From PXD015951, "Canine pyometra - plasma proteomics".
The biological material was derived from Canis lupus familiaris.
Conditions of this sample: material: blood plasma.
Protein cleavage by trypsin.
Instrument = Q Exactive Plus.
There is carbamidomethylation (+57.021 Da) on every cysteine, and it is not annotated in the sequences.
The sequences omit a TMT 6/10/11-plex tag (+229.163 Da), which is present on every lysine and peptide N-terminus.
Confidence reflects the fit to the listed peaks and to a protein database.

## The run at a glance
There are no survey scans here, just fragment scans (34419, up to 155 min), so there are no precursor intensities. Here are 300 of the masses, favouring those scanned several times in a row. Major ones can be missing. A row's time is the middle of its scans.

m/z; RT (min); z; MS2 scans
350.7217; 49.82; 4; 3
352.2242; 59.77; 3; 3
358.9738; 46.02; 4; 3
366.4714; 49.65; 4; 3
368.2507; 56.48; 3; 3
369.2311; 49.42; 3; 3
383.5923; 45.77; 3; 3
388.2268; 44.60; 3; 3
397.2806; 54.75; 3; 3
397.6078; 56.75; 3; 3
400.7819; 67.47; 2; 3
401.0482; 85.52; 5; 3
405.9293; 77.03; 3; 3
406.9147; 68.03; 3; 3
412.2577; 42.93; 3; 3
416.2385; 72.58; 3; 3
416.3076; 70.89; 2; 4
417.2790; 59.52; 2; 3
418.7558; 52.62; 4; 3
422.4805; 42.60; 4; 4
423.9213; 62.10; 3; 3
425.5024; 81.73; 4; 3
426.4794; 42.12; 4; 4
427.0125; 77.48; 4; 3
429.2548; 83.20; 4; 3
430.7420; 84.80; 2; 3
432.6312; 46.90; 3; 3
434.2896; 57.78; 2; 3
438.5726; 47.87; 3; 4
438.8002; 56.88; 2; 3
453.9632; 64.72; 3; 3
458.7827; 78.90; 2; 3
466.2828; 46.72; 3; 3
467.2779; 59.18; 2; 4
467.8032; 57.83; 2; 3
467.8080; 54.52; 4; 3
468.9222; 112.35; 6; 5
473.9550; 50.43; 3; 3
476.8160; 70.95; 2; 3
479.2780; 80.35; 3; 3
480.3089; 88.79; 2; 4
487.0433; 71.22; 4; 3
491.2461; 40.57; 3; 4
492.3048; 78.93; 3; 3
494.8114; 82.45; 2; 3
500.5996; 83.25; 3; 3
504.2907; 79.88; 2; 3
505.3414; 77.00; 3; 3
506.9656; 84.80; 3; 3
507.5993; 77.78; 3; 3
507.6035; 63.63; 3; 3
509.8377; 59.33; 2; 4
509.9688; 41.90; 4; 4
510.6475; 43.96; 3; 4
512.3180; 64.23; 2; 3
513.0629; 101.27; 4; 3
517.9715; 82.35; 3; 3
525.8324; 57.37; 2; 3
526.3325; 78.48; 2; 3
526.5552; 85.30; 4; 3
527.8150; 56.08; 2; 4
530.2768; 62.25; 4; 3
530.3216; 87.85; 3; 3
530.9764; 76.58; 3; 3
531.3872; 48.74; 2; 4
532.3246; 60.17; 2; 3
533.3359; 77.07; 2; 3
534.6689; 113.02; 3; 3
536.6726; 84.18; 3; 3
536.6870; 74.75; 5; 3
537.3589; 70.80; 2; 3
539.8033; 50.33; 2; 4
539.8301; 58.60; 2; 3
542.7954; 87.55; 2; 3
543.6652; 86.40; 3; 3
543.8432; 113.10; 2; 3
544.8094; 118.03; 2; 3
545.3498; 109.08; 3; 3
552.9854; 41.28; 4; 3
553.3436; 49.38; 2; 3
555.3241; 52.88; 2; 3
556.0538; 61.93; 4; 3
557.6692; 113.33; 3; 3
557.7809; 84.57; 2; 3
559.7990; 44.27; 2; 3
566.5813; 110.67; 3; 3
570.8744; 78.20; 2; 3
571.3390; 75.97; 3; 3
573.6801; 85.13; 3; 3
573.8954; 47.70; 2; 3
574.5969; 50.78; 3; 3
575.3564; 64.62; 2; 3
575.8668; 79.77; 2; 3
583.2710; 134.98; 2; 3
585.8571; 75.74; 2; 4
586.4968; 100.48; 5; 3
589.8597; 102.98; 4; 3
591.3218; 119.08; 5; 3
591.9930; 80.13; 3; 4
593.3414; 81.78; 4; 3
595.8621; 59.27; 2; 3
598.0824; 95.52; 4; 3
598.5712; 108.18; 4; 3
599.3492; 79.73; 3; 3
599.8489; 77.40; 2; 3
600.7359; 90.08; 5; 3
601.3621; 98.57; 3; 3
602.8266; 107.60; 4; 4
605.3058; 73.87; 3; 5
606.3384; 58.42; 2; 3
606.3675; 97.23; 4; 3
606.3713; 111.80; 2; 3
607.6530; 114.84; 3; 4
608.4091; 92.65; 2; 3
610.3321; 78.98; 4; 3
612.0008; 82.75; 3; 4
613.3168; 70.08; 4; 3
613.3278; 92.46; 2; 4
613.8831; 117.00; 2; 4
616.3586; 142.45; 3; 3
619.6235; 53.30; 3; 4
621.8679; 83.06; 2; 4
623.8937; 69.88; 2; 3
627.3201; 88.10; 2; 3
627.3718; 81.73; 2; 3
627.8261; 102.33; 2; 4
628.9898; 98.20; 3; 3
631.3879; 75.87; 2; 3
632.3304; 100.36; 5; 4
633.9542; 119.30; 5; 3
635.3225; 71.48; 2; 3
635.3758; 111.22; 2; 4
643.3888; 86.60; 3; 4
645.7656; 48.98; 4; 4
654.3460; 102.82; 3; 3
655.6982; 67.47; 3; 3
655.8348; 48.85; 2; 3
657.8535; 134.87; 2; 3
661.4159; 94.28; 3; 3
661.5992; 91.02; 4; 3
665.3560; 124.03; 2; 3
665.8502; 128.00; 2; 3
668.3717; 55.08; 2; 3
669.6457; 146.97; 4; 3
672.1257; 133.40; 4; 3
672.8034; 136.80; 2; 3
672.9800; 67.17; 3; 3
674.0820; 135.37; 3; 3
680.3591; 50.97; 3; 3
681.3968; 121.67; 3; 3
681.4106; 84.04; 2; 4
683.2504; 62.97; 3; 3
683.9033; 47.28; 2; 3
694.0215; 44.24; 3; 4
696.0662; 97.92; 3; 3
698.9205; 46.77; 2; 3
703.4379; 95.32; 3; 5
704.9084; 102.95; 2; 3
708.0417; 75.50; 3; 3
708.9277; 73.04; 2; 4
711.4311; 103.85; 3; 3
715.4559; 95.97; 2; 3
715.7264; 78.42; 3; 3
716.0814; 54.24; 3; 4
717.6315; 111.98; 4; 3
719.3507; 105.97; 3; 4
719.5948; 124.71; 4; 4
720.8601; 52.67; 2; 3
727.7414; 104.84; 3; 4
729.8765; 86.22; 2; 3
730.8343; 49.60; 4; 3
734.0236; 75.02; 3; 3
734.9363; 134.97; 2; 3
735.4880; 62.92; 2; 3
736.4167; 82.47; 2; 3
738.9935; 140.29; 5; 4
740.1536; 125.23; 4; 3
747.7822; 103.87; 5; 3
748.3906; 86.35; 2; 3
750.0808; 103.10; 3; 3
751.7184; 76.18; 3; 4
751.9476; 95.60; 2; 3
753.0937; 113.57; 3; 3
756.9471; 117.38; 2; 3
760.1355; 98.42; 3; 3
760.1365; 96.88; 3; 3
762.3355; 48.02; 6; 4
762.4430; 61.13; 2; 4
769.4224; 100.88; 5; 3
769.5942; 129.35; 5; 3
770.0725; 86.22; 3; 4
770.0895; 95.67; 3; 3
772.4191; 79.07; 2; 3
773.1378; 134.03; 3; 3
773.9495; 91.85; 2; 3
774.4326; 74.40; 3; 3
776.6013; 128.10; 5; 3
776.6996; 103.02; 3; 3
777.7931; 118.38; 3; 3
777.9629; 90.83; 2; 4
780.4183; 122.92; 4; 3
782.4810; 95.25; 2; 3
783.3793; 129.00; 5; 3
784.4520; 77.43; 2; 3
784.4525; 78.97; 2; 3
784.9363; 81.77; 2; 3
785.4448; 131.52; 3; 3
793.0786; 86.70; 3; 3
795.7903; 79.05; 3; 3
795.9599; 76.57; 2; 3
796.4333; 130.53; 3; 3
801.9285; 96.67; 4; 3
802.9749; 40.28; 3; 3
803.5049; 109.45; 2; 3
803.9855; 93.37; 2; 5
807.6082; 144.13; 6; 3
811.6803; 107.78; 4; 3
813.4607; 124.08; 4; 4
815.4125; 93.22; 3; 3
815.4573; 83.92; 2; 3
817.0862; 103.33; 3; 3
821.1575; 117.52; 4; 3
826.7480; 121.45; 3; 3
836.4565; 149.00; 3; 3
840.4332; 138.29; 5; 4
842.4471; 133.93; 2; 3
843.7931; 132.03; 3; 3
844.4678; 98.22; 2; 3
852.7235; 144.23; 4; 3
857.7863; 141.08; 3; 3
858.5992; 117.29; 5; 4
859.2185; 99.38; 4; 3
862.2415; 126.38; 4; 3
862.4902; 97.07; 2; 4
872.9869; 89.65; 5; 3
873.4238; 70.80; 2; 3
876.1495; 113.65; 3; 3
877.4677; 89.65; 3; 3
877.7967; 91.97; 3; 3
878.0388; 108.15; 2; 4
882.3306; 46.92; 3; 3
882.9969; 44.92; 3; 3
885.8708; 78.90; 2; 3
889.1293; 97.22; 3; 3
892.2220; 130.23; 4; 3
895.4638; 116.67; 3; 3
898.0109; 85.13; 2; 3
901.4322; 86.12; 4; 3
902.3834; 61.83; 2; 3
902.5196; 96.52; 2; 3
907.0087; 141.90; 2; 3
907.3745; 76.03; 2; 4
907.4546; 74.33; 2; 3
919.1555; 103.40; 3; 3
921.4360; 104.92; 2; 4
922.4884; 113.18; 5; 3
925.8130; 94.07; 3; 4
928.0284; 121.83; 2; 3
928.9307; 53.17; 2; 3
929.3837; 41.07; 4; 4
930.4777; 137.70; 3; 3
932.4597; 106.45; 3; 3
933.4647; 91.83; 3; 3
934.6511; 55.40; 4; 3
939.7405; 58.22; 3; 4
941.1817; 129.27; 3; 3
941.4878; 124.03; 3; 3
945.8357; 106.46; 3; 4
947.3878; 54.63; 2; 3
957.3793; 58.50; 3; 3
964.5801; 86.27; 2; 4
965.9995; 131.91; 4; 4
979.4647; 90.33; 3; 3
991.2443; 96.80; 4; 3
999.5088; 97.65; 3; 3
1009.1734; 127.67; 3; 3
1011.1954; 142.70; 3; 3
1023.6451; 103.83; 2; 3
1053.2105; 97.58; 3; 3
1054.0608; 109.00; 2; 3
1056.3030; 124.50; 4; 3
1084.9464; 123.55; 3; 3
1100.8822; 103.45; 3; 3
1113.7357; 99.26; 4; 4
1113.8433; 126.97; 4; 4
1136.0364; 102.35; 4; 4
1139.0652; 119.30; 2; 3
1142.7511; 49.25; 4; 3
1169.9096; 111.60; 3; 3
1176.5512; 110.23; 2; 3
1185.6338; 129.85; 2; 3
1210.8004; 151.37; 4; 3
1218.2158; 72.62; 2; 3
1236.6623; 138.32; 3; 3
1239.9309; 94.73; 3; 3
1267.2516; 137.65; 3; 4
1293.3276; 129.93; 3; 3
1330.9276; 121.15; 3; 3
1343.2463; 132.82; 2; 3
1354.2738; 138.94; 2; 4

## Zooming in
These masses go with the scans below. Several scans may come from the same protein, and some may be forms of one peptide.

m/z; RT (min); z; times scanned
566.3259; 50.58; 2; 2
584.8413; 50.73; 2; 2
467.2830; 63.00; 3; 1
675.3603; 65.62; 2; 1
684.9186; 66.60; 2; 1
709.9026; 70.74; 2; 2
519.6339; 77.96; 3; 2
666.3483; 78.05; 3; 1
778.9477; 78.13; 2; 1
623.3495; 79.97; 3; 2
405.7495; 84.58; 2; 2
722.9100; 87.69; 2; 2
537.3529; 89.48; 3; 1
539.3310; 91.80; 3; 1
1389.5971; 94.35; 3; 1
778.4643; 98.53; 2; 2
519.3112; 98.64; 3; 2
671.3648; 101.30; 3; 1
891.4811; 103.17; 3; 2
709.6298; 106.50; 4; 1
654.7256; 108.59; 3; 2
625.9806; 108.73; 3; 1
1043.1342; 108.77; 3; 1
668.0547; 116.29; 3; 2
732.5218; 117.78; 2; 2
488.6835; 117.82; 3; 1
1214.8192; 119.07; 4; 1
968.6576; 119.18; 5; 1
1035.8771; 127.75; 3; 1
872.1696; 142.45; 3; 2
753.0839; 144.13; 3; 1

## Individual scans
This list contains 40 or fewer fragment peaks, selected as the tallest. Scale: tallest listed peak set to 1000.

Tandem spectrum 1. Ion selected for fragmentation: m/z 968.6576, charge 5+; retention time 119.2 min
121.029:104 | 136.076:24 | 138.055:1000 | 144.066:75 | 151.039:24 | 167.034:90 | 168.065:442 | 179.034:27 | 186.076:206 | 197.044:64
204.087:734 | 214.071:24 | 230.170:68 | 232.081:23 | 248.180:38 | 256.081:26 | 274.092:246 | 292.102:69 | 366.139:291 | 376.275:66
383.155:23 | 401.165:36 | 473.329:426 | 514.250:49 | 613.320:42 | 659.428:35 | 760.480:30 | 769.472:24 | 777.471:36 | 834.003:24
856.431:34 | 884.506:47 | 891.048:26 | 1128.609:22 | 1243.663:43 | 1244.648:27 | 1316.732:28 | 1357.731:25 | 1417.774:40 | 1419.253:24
Interpretation: unidentified

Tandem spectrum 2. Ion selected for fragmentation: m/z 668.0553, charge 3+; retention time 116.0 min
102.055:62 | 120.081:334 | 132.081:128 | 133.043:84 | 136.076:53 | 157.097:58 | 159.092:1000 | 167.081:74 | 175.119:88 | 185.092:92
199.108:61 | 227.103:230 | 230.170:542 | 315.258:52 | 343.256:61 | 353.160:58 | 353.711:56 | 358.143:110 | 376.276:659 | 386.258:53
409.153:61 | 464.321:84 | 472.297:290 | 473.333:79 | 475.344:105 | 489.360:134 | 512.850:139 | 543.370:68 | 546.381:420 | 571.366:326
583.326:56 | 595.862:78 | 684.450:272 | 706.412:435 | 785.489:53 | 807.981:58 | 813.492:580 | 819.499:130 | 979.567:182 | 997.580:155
Interpretation: LEVLEPSWLCGLK
Probability: 0.99
Could also be: none
Protein: Leucine rich alpha-2-glycoprotein 1 (LRG1, A0A8I3NTN1)
Peak labels: [(376.276, "y1"), (489.360, "y2"), (546.381, "y3"), (706.412, "y4"), (353.711, "y4^2+"), (819.499, "y5"), (343.256, "b1"), (472.297, "b2"), (571.366, "b3"), (684.450, "b4"), (813.492, "b5"), (997.580, "b7"), (979.567, "b7-18"), (315.258, "a1"), (543.370, "a3"), (157.097, "int(PS-28)"), (167.081, "int(PS-18)"), (185.092, "int(PS)"), (199.108, "int(EP-28)"), (227.103, "int(EP)"), (102.055, "imm E"), (133.043, "imm C(cam)"), (159.092, "imm W"), (230.170, "intact tag")]

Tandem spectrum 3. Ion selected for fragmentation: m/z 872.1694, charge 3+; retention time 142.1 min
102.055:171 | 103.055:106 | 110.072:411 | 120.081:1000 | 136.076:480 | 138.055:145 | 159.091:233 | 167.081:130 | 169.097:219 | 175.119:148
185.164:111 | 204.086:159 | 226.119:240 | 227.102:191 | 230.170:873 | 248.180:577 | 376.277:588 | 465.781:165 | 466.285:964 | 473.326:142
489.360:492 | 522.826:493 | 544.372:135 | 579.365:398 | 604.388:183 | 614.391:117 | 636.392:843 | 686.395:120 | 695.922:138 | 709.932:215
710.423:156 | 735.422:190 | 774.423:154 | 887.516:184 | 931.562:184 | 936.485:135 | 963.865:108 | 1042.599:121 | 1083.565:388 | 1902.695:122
Interpretation: KAGTDLLNFLSNFMDLK
Probability: 0.99
Could also be: none
Protein: Apolipoprotein A-II (APOA2, E2RAK7)
Peak labels: [(376.277, "y1"), (489.360, "y2"), (604.388, "y3"), (735.422, "y4"), (1083.565, "y7"), (931.562, "b5"), (466.285, "b5^2+"), (522.826, "b6^2+"), (579.365, "b7^2+"), (636.392, "b8^2+"), (709.932, "b9^2+"), (120.081, "imm F"), (230.170, "intact tag")]

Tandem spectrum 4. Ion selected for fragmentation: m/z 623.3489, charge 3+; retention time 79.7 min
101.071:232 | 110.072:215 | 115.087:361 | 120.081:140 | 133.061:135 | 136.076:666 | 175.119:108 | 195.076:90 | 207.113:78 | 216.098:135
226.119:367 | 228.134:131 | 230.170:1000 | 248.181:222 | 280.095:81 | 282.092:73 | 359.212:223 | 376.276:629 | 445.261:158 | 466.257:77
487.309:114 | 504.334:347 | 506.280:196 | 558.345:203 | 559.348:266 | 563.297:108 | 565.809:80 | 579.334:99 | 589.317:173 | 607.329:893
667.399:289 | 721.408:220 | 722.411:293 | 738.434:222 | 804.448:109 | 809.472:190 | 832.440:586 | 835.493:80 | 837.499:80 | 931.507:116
Interpretation: EFTPQVQAAYQK
Probability: 0.99
Could also be: none
Protein: Hemoglobin subunit beta (HBB, P60524) (or a close relative)
Peak labels: [(376.276, "y1"), (504.334, "y2"), (667.399, "y3"), (738.434, "y4"), (809.472, "y5"), (359.212, "b1"), (506.280, "b2"), (607.329, "b3"), (832.440, "b5"), (931.507, "b6"), (487.309, "y2-17"), (721.408, "y4-17"), (589.317, "b3-18"), (579.334, "a3"), (804.448, "a5"), (226.119, "int(PQ)"), (228.134, "int(QV)"), (101.071, "imm Q"), (120.081, "imm F"), (136.076, "imm Y"), (230.170, "intact tag")]

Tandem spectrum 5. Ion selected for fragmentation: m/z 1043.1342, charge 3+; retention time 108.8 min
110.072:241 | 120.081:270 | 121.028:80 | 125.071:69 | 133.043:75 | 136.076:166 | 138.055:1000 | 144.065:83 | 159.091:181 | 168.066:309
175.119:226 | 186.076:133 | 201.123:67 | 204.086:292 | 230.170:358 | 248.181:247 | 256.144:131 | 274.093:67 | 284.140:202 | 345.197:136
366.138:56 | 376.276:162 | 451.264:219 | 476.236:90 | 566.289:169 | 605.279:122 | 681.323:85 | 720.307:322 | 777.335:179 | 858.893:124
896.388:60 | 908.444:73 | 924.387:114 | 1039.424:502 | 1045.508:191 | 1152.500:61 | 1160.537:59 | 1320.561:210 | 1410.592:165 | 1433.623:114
Interpretation: DMEDGFDISGNPWICDHNLDDLYR isolated at M+1
Probability: 0.99
Could also be: none
Protein: Leucine rich alpha-2-glycoprotein 1 (LRG1, A0A8I3NTN1)
Peak labels: [(175.119, "y1"), (451.264, "y3"), (566.289, "y4"), (681.323, "y5"), (908.444, "y7"), (1045.508, "y8"), (1160.537, "y9"), (1320.561, "y10"), (1433.623, "y11"), (858.893, "y13^2+"), (345.197, "b1"), (476.236, "b2"), (605.279, "b3"), (720.307, "b4"), (777.335, "b5"), (924.387, "b6"), (1039.424, "b7"), (1152.500, "b8"), (1410.592, "b11"), (201.123, "int(IS)"), (256.144, "int(PW-28)"), (284.140, "int(PW)"), (110.072, "imm H"), (120.081, "imm F"), (133.043, "imm C(cam)"), (136.076, "imm Y"), (159.091, "imm W"), (230.170, "intact tag")]

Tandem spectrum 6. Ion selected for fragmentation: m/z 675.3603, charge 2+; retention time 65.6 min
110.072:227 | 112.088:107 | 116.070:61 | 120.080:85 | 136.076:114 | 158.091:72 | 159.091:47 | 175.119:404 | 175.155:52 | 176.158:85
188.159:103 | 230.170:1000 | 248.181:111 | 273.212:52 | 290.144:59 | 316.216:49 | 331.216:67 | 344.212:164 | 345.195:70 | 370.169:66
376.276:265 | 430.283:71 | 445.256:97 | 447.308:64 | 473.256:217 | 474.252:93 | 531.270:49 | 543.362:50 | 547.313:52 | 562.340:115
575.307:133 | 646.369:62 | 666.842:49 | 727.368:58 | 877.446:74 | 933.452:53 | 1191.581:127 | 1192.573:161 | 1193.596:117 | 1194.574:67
Interpretation: NEWEGEK
Probability: 0.95
Could also be: none
Protein: Complement C1r subcomponent (A0A8C0Z4Z5)
Peak labels: [(376.276, "y1"), (562.340, "y3"), (344.212, "b1"), (473.256, "b2"), (316.216, "a1"), (445.256, "a2"), (666.842, "precursor-17^2+"), (159.091, "imm W"), (230.170, "intact tag")]

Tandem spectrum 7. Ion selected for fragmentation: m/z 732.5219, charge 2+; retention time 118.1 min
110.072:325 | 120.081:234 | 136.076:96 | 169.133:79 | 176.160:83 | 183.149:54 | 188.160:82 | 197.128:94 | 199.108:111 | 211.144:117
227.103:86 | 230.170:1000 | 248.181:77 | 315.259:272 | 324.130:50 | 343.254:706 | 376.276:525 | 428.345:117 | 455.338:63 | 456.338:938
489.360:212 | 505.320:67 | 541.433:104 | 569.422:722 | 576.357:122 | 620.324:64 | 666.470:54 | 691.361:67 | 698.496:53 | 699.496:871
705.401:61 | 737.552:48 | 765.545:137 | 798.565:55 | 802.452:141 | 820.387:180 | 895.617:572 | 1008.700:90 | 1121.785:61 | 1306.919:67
Interpretation: LLLPVPLLK
Probability: 0.99
Could also be: none
Protein: Leucine rich alpha-2-glycoprotein 1 (LRG1, A0A8I3NTN1)
Peak labels: [(376.276, "y1"), (489.360, "y2"), (699.496, "y4"), (798.565, "y5"), (895.617, "y6"), (1008.700, "y7"), (1121.785, "y8"), (343.254, "b1"), (456.338, "b2"), (569.422, "b3"), (666.470, "b4"), (765.545, "b5"), (315.259, "a1"), (428.345, "a2"), (541.433, "a3"), (737.552, "a5"), (169.133, "int(PV-28)"), (183.149, "int(LP-28)"), (197.128, "int(PV)"), (211.144, "int(LP)"), (230.170, "intact tag")]

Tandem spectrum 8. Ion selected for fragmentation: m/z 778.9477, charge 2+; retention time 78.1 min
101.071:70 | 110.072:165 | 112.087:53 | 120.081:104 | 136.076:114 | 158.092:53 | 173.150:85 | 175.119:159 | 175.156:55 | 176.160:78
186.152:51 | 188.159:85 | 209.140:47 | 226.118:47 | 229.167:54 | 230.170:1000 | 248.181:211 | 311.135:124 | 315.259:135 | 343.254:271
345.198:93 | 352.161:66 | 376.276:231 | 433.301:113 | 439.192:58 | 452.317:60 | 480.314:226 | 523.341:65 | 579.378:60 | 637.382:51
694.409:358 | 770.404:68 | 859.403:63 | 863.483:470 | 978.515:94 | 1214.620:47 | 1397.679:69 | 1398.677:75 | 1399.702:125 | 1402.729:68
Interpretation: LHVDPENFK
Probability: 0.99
Could also be: none
Protein: Hemoglobin subunit beta (HBB, P60524) (or a close relative)
Peak labels: [(376.276, "y1"), (523.341, "y2"), (637.382, "y3"), (863.483, "y5"), (978.515, "y6"), (1214.620, "y8"), (343.254, "b1"), (480.314, "b2"), (579.378, "b3"), (694.409, "b4"), (315.259, "a1"), (452.317, "a2"), (352.161, "int(HVD)"), (110.072, "imm H"), (120.081, "imm F"), (230.170, "intact tag")]

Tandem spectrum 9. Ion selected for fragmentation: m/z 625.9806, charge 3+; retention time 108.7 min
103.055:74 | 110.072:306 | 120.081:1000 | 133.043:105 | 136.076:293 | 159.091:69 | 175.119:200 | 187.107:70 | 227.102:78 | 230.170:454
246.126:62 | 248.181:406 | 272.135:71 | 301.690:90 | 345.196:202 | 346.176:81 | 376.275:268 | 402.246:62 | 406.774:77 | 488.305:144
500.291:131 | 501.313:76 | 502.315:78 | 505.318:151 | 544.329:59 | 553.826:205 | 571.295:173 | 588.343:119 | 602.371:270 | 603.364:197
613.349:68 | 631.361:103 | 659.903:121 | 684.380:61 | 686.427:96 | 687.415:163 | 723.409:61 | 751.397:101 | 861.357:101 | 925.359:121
Interpretation: GLMGYVSGFGIMEER isolated at M+1
Probability: 0.35
Could also be: none
Protein: Complement C1r subcomponent (A0A8C0Z4Z5), if the peptide is right
Peak labels: [(175.119, "y1"), (588.343, "b4"), (751.397, "b5"), (723.409, "a5"), (120.081, "imm F"), (136.076, "imm Y"), (230.170, "intact tag")]

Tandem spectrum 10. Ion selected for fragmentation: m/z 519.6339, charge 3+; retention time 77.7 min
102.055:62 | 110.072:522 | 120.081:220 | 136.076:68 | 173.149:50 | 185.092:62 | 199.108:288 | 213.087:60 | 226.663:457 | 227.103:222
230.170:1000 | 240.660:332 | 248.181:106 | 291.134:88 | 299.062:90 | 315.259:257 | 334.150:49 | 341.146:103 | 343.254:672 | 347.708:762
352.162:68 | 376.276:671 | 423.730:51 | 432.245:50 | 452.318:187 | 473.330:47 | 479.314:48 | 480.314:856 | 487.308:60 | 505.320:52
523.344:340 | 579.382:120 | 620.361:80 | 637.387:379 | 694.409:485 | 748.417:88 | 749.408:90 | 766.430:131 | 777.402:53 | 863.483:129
The same neutral mass as scan 8, at another charge and at about the same time. The peaks in common include that scan's b1, b2, b3, b4, y1, y2, y3 and y5.
Interpretation: LHVDPENFK
Probability: 0.99
Could also be: none
Protein: Hemoglobin subunit beta (HBB, P60524) (or a close relative)
Peak labels: [(376.276, "y1"), (523.344, "y2"), (637.387, "y3"), (766.430, "y4"), (863.483, "y5"), (432.245, "y5^2+"), (343.254, "b1"), (480.314, "b2"), (240.660, "b2^2+"), (579.382, "b3"), (694.409, "b4"), (347.708, "b4^2+"), (620.361, "y3-17"), (748.417, "y4-18"), (749.408, "y4-17"), (423.730, "y5-17^2+"), (315.259, "a1"), (452.318, "a2"), (185.092, "int(DP-28)"), (199.108, "int(PE-28)"), (213.087, "int(DP)"), (227.103, "int(PE)"), (341.146, "int(PEN)"), (352.162, "int(HVD)"), (102.055, "imm E"), (110.072, "imm H"), (120.081, "imm F"), (230.170, "intact tag")]

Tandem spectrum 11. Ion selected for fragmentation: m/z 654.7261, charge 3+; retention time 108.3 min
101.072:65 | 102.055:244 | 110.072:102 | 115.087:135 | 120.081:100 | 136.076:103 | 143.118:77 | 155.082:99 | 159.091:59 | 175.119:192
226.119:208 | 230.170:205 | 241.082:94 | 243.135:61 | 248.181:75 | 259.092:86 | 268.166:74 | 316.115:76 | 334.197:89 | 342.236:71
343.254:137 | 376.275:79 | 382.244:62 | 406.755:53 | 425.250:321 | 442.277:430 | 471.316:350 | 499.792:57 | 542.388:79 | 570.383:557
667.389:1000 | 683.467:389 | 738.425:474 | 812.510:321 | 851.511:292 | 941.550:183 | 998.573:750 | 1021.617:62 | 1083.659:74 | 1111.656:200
Interpretation: LQVLEEGLLAPQPGLR
Probability: 0.99
Could also be: none
Protein: Leucine rich alpha-2-glycoprotein 1 (LRG1, A0A8I3NTN1)
Peak labels: [(175.119, "y1"), (442.277, "y4"), (667.389, "y6"), (334.197, "y6^2+"), (738.425, "y7"), (851.511, "y8"), (1021.617, "y10"), (343.254, "b1"), (471.316, "b2"), (570.383, "b3"), (683.467, "b4"), (812.510, "b5"), (941.550, "b6"), (998.573, "b7"), (1111.656, "b8"), (425.250, "y4-17"), (542.388, "a3"), (1083.659, "a8"), (155.082, "int(PG)"), (226.119, "int(PQ)"), (241.082, "int(EE-18)"), (243.135, "int(LE)"), (259.092, "int(EE)"), (268.166, "int(PGL)"), (316.115, "int(EEG)"), (101.072, "imm Q"), (102.055, "imm E"), (230.170, "intact tag")]

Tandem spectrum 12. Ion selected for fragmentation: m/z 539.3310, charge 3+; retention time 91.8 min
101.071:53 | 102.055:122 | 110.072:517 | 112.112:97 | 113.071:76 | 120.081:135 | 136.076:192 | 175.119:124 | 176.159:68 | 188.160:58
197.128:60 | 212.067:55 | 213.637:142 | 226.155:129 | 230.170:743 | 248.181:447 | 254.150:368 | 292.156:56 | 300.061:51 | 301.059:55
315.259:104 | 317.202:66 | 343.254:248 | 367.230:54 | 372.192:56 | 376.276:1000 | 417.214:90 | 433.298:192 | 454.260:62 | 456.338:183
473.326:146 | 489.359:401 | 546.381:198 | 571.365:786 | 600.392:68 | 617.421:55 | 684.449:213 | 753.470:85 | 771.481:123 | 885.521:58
Interpretation: ILDLSNNQLK
Probability: 0.99
Could also be: none
Protein: Leucine rich alpha-2-glycoprotein 1 (LRG1, A0A8I3NTN1)
Peak labels: [(376.276, "y1"), (489.359, "y2"), (617.421, "y3"), (343.254, "b1"), (456.338, "b2"), (571.365, "b3"), (684.449, "b4"), (771.481, "b5"), (885.521, "b6"), (600.392, "y3-17"), (753.470, "b5-18"), (315.259, "a1"), (101.071, "imm Q"), (230.170, "intact tag")]

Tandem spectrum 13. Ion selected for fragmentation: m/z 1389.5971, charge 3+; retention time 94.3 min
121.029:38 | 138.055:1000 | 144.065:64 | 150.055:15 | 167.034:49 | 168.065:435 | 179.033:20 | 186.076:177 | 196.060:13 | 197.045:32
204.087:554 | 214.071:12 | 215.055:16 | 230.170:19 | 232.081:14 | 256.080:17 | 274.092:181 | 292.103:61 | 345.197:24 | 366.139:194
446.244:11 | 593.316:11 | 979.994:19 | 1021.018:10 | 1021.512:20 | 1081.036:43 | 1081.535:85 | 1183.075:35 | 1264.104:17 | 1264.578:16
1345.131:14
Interpretation: no reliable match

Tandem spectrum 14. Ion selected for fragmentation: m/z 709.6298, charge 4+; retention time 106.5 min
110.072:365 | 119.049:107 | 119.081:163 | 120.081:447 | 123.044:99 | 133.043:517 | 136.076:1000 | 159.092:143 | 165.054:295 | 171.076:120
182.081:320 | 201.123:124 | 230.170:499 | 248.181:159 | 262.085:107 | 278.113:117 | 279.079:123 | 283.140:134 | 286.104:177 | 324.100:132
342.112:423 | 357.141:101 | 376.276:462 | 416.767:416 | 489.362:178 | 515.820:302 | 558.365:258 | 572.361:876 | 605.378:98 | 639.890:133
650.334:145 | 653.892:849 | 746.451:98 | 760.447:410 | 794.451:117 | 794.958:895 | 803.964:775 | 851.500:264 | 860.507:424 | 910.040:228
Interpretation: STGKPTLYNVSLVLSDTASTCY
Probability: 0.90
Could also be: none
Protein: Ig-like domain-containing protein (A0A8P0TLC0)
Peak labels: [(182.081, "y1"), (342.112, "y2"), (416.767, "b4^2+"), (515.820, "b6^2+"), (572.361, "b7^2+"), (653.892, "b8^2+"), (760.447, "b10^2+"), (803.964, "b11^2+"), (860.507, "b12^2+"), (910.040, "b13^2+"), (324.100, "y2-18"), (794.958, "b11-18^2+"), (851.500, "b12-18^2+"), (201.123, "int(SL)"), (262.085, "int(TC)"), (278.113, "int(YN)"), (133.043, "imm C(cam)"), (136.076, "imm Y"), (230.170, "intact tag")]

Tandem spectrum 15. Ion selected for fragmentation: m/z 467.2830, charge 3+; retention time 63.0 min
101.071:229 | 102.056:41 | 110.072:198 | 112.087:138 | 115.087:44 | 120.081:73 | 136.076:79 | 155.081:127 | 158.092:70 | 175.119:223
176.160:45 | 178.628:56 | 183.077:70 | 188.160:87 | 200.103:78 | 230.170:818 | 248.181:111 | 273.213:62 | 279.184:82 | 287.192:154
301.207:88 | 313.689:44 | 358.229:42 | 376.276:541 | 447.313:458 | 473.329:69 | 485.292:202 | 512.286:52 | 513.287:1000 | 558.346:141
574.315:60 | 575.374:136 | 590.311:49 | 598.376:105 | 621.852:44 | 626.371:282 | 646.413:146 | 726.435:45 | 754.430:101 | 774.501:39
Interpretation: GPELQAQAK
Probability: 0.99
Could also be: none
Protein: Apolipoprotein A-II (APOA2, E2RAK7)
Peak labels: [(376.276, "y1"), (447.313, "y2"), (575.374, "y3"), (646.413, "y4"), (287.192, "b1"), (513.287, "b3"), (626.371, "b4"), (754.430, "b5"), (558.346, "y3-17"), (485.292, "a3"), (598.376, "a4"), (726.435, "a5"), (200.103, "int(QA)"), (101.071, "imm Q"), (102.056, "imm E"), (230.170, "intact tag")]

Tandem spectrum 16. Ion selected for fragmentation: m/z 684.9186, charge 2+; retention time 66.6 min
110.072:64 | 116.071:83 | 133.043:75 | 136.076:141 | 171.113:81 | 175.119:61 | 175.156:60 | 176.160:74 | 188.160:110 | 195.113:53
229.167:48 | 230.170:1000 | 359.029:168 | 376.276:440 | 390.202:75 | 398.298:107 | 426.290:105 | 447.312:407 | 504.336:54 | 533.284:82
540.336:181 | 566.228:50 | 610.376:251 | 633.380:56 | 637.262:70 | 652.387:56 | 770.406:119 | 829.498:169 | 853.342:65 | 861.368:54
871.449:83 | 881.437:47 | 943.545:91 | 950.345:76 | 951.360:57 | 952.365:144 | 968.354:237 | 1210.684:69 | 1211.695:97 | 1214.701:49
Interpretation: PVNPVEQK
Probability: 0.99
Could also be: none
Protein: Complement C1r subcomponent (A0A8C0Z4Z5)
Peak labels: [(376.276, "y1"), (504.336, "y2"), (633.380, "y3"), (829.498, "y5"), (943.545, "y6"), (426.290, "b2"), (540.336, "b3"), (398.298, "a2"), (230.170, "intact tag")]

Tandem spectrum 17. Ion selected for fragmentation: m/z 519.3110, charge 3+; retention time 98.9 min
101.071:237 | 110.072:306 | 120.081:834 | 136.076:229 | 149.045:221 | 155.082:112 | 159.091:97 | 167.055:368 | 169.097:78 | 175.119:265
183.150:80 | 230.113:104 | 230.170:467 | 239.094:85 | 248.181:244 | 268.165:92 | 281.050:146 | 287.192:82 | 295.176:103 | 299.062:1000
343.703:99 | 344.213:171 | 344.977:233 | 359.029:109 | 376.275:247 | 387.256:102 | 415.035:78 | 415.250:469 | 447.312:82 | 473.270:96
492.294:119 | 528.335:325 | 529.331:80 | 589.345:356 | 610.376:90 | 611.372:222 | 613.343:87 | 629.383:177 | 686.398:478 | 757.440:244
Interpretation: NALTQLPPGLFR
Probability: 0.99
Could also be: none
Protein: Leucine rich alpha-2-glycoprotein 1 (LRG1, A0A8I3NTN1)
Peak labels: [(175.119, "y1"), (492.294, "y4"), (589.345, "y5"), (295.176, "y5^2+"), (686.398, "y6"), (343.703, "y6^2+"), (344.213, "b1"), (415.250, "b2"), (528.335, "b3"), (629.383, "b4"), (757.440, "b5"), (611.372, "b4-18"), (387.256, "a2"), (155.082, "int(PG)"), (230.113, "int(TQ)"), (268.165, "int(PGL)"), (101.071, "imm Q"), (120.081, "imm F"), (230.170, "intact tag")]

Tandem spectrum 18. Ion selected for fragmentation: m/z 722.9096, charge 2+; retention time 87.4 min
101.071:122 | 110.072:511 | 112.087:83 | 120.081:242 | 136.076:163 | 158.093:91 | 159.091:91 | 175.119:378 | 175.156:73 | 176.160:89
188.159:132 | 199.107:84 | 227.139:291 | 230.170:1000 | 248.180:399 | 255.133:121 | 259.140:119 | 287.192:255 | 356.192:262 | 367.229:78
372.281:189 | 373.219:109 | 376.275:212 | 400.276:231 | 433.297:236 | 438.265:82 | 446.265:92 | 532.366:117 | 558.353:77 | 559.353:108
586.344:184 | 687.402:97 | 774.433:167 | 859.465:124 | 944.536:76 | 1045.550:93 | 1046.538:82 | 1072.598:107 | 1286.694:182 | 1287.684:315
Interpretation: GLWTSLGQPTR
Probability: 0.99
Could also be: none
Protein: Leucine rich alpha-2-glycoprotein 1 (LRG1, A0A8I3NTN1)
Peak labels: [(175.119, "y1"), (373.219, "y3"), (859.465, "y8"), (1045.550, "y9"), (287.192, "b1"), (400.276, "b2"), (687.402, "b4"), (774.433, "b5"), (944.536, "b7"), (1072.598, "b8"), (158.093, "y1-17"), (259.140, "y2-17"), (356.192, "y3-17"), (372.281, "a2"), (101.071, "imm Q"), (112.087, "imm R-17"), (159.091, "imm W"), (230.170, "intact tag")]

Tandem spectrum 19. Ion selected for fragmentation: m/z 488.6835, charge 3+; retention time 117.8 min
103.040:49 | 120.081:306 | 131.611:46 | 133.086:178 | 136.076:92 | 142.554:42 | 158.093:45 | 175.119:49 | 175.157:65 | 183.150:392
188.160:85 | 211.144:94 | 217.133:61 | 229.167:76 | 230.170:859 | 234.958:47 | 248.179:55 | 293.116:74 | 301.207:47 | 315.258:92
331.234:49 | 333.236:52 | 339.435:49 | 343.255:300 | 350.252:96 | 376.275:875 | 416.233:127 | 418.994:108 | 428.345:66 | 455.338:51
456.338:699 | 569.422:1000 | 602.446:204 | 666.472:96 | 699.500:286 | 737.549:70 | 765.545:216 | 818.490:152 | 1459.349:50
Same neutral mass as scan 7, in a different charge state and at about the same time. The peaks in common include scan 7's b1, b2, b3, b4, b5, y1 and y4.
Interpretation: LLLPVPLLK
Probability: 0.99
Could also be: none
Protein: Leucine rich alpha-2-glycoprotein 1 (LRG1, A0A8I3NTN1)
Peak labels: [(376.275, "y1"), (602.446, "y3"), (699.500, "y4"), (350.252, "y4^2+"), (343.255, "b1"), (456.338, "b2"), (569.422, "b3"), (666.472, "b4"), (765.545, "b5"), (315.258, "a1"), (428.345, "a2"), (737.549, "a5"), (183.150, "int(LP-28)"), (211.144, "int(LP)"), (230.170, "intact tag")]

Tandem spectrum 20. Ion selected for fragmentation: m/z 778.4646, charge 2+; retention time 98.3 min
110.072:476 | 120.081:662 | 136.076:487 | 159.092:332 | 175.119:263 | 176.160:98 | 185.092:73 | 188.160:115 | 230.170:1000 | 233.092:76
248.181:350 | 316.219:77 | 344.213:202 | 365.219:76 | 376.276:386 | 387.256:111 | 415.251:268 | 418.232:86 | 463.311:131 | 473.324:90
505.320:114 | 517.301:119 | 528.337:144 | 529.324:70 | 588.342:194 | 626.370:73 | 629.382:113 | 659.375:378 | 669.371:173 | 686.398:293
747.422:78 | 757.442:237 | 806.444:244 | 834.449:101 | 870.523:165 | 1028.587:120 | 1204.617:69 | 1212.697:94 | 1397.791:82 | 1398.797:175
The same neutral mass as scan 17, at another charge. The peaks in common include that scan's b1, b2, b3, b4, b5, y1 and y6.
Interpretation: NALTQLPPGLFR
Probability: 0.99
Could also be: none
Protein: Leucine rich alpha-2-glycoprotein 1 (LRG1, A0A8I3NTN1)
Peak labels: [(175.119, "y1"), (686.398, "y6"), (1028.587, "y9"), (344.213, "b1"), (415.251, "b2"), (528.337, "b3"), (629.382, "b4"), (757.442, "b5"), (870.523, "b6"), (669.371, "y6-17"), (316.219, "a1"), (387.256, "a2"), (365.219, "int(LPPG)"), (120.081, "imm F"), (230.170, "intact tag")]

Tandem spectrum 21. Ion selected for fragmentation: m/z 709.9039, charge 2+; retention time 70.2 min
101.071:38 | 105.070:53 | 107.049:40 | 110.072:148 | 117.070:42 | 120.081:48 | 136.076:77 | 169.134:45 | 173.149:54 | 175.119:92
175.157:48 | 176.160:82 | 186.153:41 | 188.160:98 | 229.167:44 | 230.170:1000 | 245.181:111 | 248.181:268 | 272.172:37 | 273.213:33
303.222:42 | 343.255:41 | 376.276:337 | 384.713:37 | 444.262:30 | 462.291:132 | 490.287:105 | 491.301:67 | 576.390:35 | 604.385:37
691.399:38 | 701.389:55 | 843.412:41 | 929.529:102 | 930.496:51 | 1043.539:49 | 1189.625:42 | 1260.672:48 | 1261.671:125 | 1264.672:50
Interpretation: PYPNNLDK
Probability: 0.99
Could also be: none
Protein: Complement C1r subcomponent (A0A8C0Z4Z5)
Peak labels: [(376.276, "y1"), (491.301, "y2"), (604.385, "y3"), (929.529, "y6"), (490.287, "b2"), (701.389, "b4"), (1043.539, "b7"), (462.291, "a2"), (136.076, "imm Y"), (230.170, "intact tag")]

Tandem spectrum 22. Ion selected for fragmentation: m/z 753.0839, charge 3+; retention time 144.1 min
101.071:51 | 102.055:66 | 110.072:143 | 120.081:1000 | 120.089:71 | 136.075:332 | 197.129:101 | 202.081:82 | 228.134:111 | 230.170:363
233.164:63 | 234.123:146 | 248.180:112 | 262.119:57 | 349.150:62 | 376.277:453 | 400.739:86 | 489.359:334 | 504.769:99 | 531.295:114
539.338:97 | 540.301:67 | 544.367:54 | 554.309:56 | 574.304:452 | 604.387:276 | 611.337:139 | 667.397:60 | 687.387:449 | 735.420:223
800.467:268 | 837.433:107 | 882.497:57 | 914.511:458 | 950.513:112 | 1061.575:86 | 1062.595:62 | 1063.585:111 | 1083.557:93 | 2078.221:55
Compared with scan 3, the neutral mass is about 357.26 Da lighter. Shared peaks include that scan's y1, y2, y3, y4 and y7. Moved by the same mass: scan 3's b5 to 574.304 (b4 here).
Interpretation: AGTDLLNFLSNFMDLK
Probability: 0.99
Could also be: none
Protein: Apolipoprotein A-II (APOA2, E2RAK7)
Peak labels: [(376.277, "y1"), (489.359, "y2"), (604.387, "y3"), (735.420, "y4"), (882.497, "y5"), (1083.557, "y7"), (950.513, "y14^2+"), (574.304, "b4"), (687.387, "b5"), (800.467, "b6"), (914.511, "b7"), (1061.575, "b8"), (202.081, "int(SN)"), (228.134, "int(LN)"), (234.123, "int(NF-28)"), (262.119, "int(NF)"), (349.150, "int(SNF)"), (120.081, "imm F"), (230.170, "intact tag")]

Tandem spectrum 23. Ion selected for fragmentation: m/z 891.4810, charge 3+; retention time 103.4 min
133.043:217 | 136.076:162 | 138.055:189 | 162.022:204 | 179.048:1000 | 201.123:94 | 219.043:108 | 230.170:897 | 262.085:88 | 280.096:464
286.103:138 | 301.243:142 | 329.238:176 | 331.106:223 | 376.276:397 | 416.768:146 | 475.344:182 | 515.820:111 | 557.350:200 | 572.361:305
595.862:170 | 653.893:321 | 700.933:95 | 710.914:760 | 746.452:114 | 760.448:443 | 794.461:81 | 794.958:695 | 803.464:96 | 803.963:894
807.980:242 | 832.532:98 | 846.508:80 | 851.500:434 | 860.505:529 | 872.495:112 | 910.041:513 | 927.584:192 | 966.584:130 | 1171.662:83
Relative to scan 14, the neutral mass is about 163.07 Da lighter. Recurring here: that scan's b4^2+, b6^2+, b7^2+, b8^2+, b10^2+, b11^2+, b12^2+ and b13^2+. Shifted by that mass: that scan's y2 to 179.048 (y1 here).
Interpretation: STGKPTLYNVSLVLSDTASTC
Probability: 0.99
Could also be: none
Protein: Ig-like domain-containing protein (A0A8P0TLC0)
Peak labels: [(179.048, "y1"), (280.096, "y2"), (832.532, "b4"), (416.768, "b4^2+"), (515.820, "b6^2+"), (572.361, "b7^2+"), (653.893, "b8^2+"), (710.914, "b9^2+"), (760.448, "b10^2+"), (803.963, "b11^2+"), (860.505, "b12^2+"), (910.041, "b13^2+"), (966.584, "b14^2+"), (262.085, "y2-18"), (794.958, "b11-18^2+"), (851.500, "b12-18^2+"), (201.123, "int(SL)"), (133.043, "imm C(cam)"), (136.076, "imm Y"), (230.170, "intact tag")]

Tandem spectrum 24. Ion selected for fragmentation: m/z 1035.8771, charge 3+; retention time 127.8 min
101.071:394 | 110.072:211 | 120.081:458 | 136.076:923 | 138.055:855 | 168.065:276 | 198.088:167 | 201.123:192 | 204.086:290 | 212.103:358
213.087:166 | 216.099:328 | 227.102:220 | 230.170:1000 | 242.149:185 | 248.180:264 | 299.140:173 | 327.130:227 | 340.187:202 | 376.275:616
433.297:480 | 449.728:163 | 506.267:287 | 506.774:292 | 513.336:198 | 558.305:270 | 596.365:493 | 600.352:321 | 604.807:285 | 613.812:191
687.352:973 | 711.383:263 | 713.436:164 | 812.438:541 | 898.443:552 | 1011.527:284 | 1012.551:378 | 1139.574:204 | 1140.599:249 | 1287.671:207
Interpretation: QAEEPNLQSLVSQYFQTVTDYGK isolated at M+2
Probability: 0.99
Could also be: none
Protein: Apolipoprotein A-II (APOA2, E2RAK7)
Peak labels: [(376.275, "y1"), (433.297, "y2"), (596.365, "y3"), (711.383, "y4"), (812.438, "y5"), (1012.551, "y7"), (506.774, "y7^2+"), (1140.599, "y8"), (1287.671, "y9"), (558.305, "b3"), (687.352, "b4"), (898.443, "b6"), (1011.527, "b7"), (1139.574, "b8"), (198.088, "int(QS-18)"), (201.123, "int(SL)"), (212.103, "int(PN)"), (216.099, "int(QS)"), (227.102, "int(EP)"), (242.149, "int(LQ)"), (101.071, "imm Q"), (120.081, "imm F"), (136.076, "imm Y"), (230.170, "intact tag")]

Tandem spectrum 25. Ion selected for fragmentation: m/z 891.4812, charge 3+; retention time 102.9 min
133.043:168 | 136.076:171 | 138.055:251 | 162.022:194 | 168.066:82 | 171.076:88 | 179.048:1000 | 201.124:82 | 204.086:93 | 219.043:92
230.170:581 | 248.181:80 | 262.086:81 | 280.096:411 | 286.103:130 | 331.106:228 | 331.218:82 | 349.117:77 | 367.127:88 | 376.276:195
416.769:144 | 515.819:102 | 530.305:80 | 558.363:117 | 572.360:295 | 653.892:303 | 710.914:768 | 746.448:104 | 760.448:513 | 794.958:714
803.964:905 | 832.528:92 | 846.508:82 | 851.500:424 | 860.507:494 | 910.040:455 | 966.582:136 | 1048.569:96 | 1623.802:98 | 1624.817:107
Same precursor as scan 23. Shared peaks include that scan's b9^2+, b10^2+, b11^2+, b12^2+, b13^2+, b14^2+, y1 and y2.
Interpretation: STGKPTLYNVSLVLSDTASTC
Probability: 0.99
Could also be: none
Protein: Ig-like domain-containing protein (A0A8P0TLC0)
Peak labels: [(179.048, "y1"), (280.096, "y2"), (367.127, "y3"), (832.528, "b4"), (416.769, "b4^2+"), (515.819, "b6^2+"), (572.360, "b7^2+"), (653.892, "b8^2+"), (710.914, "b9^2+"), (760.448, "b10^2+"), (803.964, "b11^2+"), (860.507, "b12^2+"), (910.040, "b13^2+"), (966.582, "b14^2+"), (262.086, "y2-18"), (349.117, "y3-18"), (794.958, "b11-18^2+"), (851.500, "b12-18^2+"), (201.124, "int(SL)"), (133.043, "imm C(cam)"), (136.076, "imm Y"), (230.170, "intact tag")]

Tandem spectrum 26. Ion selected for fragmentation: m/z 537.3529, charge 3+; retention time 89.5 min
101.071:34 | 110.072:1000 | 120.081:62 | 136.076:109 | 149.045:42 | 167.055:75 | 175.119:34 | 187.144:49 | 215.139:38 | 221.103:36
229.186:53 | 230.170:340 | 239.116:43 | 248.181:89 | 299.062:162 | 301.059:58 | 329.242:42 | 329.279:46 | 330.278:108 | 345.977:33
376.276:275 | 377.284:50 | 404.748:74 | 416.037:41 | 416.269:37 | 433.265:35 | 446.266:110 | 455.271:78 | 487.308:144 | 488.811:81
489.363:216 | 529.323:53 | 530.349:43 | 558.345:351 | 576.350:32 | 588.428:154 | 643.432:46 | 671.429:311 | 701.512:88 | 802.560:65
Interpretation: VSAALHTLVLK
Probability: 0.99
Could also be: none
Protein: Leucine rich alpha-2-glycoprotein 1 (LRG1, A0A8I3NTN1)
Peak labels: [(376.276, "y1"), (489.363, "y2"), (588.428, "y3"), (701.512, "y4"), (802.560, "y5"), (329.242, "b1"), (416.269, "b2"), (487.308, "b3"), (558.345, "b4"), (671.429, "b5"), (404.748, "b6^2+"), (455.271, "b7^2+"), (446.266, "b7-18^2+"), (530.349, "a4"), (643.432, "a5"), (187.144, "int(TL-28)"), (215.139, "int(TL)"), (221.103, "int(HT-18)"), (239.116, "int(HT)"), (110.072, "imm H"), (230.170, "intact tag")]

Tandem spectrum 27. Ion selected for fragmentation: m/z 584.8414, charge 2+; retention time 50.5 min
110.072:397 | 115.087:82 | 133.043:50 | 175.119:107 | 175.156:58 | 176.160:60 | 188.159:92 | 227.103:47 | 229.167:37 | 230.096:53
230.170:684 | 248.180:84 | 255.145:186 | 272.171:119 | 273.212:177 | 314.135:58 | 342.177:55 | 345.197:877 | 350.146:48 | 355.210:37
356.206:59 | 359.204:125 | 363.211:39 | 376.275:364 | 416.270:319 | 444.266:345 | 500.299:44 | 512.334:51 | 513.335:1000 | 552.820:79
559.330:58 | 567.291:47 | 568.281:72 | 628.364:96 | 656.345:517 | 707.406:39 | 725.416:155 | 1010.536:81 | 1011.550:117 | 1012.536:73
Interpretation: no confident match

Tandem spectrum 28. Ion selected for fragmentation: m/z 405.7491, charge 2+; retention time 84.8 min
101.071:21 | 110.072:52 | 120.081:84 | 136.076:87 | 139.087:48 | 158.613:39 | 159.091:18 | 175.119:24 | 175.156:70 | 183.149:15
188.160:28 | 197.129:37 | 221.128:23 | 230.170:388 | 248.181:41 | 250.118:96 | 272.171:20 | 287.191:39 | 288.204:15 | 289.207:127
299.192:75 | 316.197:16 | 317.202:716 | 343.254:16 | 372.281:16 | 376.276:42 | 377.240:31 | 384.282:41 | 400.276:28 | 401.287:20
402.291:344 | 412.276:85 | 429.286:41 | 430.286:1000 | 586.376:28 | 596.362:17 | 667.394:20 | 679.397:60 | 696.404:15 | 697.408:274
Interpretation: unidentified

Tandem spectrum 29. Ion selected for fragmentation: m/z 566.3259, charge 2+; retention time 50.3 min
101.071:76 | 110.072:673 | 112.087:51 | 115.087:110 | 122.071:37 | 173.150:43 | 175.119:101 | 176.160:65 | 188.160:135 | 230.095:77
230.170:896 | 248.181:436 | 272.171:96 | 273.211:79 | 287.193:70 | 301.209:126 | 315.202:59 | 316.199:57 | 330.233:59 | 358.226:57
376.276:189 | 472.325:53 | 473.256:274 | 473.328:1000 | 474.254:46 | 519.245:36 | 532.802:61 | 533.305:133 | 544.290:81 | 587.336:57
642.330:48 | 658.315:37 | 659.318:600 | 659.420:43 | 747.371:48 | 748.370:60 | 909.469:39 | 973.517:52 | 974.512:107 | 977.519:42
Interpretation: GADADPK
Probability: 0.98
Could also be: none
Protein: Monocyte differentiation antigen CD14 (CD14, A0A8C0RD82)
Peak labels: [(376.276, "y1"), (473.328, "y2"), (287.193, "b1"), (358.226, "b2"), (473.256, "b3"), (544.290, "b4"), (659.318, "b5"), (330.233, "a2"), (230.170, "intact tag")]

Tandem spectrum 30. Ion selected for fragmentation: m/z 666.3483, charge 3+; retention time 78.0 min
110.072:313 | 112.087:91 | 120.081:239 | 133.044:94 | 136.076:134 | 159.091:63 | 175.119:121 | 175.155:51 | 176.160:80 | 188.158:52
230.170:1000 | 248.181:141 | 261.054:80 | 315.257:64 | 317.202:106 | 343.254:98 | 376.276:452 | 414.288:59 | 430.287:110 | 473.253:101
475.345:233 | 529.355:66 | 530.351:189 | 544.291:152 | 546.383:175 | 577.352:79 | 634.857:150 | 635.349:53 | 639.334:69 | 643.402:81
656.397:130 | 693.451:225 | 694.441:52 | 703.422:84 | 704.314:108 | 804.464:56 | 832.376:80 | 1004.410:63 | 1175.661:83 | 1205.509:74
Interpretation: QDACQGDSGGVFAVK
Probability: 0.99
Could also be: none
Protein: Complement C1r subcomponent (A0A8C0Z4Z5)
Peak labels: [(376.276, "y1"), (475.345, "y2"), (546.383, "y3"), (693.451, "y4"), (473.253, "b2"), (544.291, "b3"), (704.314, "b4"), (832.376, "b5"), (1205.509, "b10"), (529.355, "y3-17"), (120.081, "imm F"), (133.044, "imm C(cam)"), (230.170, "intact tag")]

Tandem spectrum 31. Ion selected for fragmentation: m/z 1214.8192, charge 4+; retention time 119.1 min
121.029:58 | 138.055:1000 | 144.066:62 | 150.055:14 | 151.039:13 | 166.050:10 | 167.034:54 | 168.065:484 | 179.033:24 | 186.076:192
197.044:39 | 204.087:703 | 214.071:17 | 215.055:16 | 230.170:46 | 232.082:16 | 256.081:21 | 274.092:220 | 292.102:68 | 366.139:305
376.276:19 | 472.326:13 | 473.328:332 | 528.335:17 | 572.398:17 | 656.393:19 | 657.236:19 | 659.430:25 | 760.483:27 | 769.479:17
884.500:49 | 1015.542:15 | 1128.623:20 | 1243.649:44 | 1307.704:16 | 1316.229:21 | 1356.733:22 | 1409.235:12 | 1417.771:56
Interpretation: GLQQLDMLDLSNNSLTSVPK carrying about 2223 Da of N-glycan of unsettled composition, taking the precursor as the M+2 isotope peak
Probability: 0.90
Could also be: none
Protein: Leucine rich alpha-2-glycoprotein 1 (LRG1, A0A8I3NTN1)
Peak labels: [(376.276, "y1"), (473.328, "y2"), (572.398, "y3"), (659.430, "y4"), (760.483, "y5"), (528.335, "b3"), (656.393, "b4"), (769.479, "b5"), (884.500, "b6"), (1015.542, "b7"), (1128.623, "b8"), (1243.649, "b9"), (1356.733, "b10"), (138.055, "ox HexNAc fragment"), (144.066, "ox HexNAc fragment"), (168.065, "ox HexNAc-2H2O"), (186.076, "ox HexNAc-H2O"), (204.087, "ox HexNAc"), (366.139, "ox HexHexNAc"), (1316.229, "Y0^2+"), (1417.771, "Y1^2+"), (230.170, "intact tag")]

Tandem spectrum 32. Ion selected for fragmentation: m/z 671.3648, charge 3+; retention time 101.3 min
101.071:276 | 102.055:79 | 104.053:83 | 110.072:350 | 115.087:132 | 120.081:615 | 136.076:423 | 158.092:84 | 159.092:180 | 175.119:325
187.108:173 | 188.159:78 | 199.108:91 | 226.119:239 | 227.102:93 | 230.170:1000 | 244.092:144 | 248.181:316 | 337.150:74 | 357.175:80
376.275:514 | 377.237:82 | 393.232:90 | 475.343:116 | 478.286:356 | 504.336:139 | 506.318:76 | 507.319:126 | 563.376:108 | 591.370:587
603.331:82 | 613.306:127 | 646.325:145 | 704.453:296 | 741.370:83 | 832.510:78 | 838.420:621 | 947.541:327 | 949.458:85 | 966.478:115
Interpretation: FTIIQDVQPQYQFR
Probability: 0.99
Could also be: none
Protein: Complement C1r subcomponent (A0A8C0Z4Z5)
Peak labels: [(175.119, "y1"), (613.306, "y4"), (741.370, "y5"), (838.420, "y6"), (966.478, "y7"), (377.237, "b1"), (478.286, "b2"), (591.370, "b3"), (704.453, "b4"), (832.510, "b5"), (947.541, "b6"), (158.092, "y1-17"), (949.458, "y7-17"), (563.376, "a3"), (226.119, "int(QP)"), (244.092, "int(QD)"), (357.175, "int(IQD)"), (101.071, "imm Q"), (120.081, "imm F"), (136.076, "imm Y"), (230.170, "intact tag")]

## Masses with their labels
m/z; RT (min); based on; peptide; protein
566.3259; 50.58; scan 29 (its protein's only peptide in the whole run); GADADPK; CD14 (rests on one peptide)
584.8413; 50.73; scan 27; not assigned; -
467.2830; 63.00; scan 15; GPELQAQAK; APOA2
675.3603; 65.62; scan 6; NEWEGEK; Complement C1r subcomponent (A0A8C0Z4Z5)
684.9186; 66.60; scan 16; PVNPVEQK; Complement C1r subcomponent (A0A8C0Z4Z5)
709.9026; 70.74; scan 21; PYPNNLDK; Complement C1r subcomponent (A0A8C0Z4Z5)
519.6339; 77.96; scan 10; LHVDPENFK; HBB (or a close relative)
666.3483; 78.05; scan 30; QDACQGDSGGVFAVK; Complement C1r subcomponent (A0A8C0Z4Z5)
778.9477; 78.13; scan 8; LHVDPENFK; HBB (or a close relative)
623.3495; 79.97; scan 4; EFTPQVQAAYQK; HBB (or a close relative)
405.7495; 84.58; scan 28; not assigned; -
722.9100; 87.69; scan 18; GLWTSLGQPTR; LRG1
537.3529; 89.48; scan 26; VSAALHTLVLK; LRG1
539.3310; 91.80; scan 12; ILDLSNNQLK; LRG1
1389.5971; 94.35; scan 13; not assigned; -
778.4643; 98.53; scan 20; NALTQLPPGLFR; LRG1
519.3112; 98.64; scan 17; NALTQLPPGLFR; LRG1
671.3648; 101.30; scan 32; FTIIQDVQPQYQFR; Complement C1r subcomponent (A0A8C0Z4Z5)
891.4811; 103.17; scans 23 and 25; STGKPTLYNVSLVLSDTASTC; Ig-like domain-containing protein (A0A8P0TLC0)
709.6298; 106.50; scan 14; STGKPTLYNVSLVLSDTASTCY; Ig-like domain-containing protein (A0A8P0TLC0)
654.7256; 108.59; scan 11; LQVLEEGLLAPQPGLR; LRG1
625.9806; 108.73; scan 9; GLMGYVSGFGIMEER isolated at M+1 (only a guess); Complement C1r subcomponent (A0A8C0Z4Z5), if the peptide is right
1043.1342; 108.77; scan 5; DMEDGFDISGNPWICDHNLDDLYR isolated at M+1; LRG1
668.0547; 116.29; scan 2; LEVLEPSWLCGLK; LRG1
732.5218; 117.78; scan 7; LLLPVPLLK; LRG1
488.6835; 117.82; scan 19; LLLPVPLLK; LRG1
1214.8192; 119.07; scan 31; GLQQLDMLDLSNNSLTSVPK plus an N-glycan near 2223 Da; its composition is open, taking the precursor as the M+2 isotope peak; LRG1
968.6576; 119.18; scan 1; not assigned; -
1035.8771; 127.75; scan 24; QAEEPNLQSLVSQYFQTVTDYGK isolated at M+2; APOA2
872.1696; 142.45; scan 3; KAGTDLLNFLSNFMDLK; APOA2
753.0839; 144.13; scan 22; AGTDLLNFLSNFMDLK; APOA2

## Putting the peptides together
- Scans 2, 5, 7, 11, 12, 17, 18, 19, 20, 26 and 31: 9 peptides of Leucine rich alpha-2-glycoprotein 1 (LRG1, A0A8I3NTN1). These scans cover residues 118-126, 133-155, 159-171, 199-208, 231-246 and 265-319 of its 354 residues.
- Scans 3, 15, 22 and 24: 4 peptides of Apolipoprotein A-II (APOA2, E2RAK7). These scans cover residues 24-46, 54-62 and 78-94 of its 100 residues.
- Scans 4, 8 and 10: 2 peptides of Hemoglobin subunit beta (HBB, P60524). These scans cover residues 96-104 and 121-132 of its 146 residues.
- Scans 6, 16, 21, 30 and 32: 5 peptides of Complement C1r subcomponent (A0A8C0Z4Z5). These scans cover residues 112-119, 393-406, 512-518, 529-536 and 722-736 of its 780 residues. Scan 9 may belong here too.
- Scans 14, 23 and 25: 2 peptides of Ig-like domain-containing protein (A0A8P0TLC0). These scans cover residues 105-126 of its 126 residues.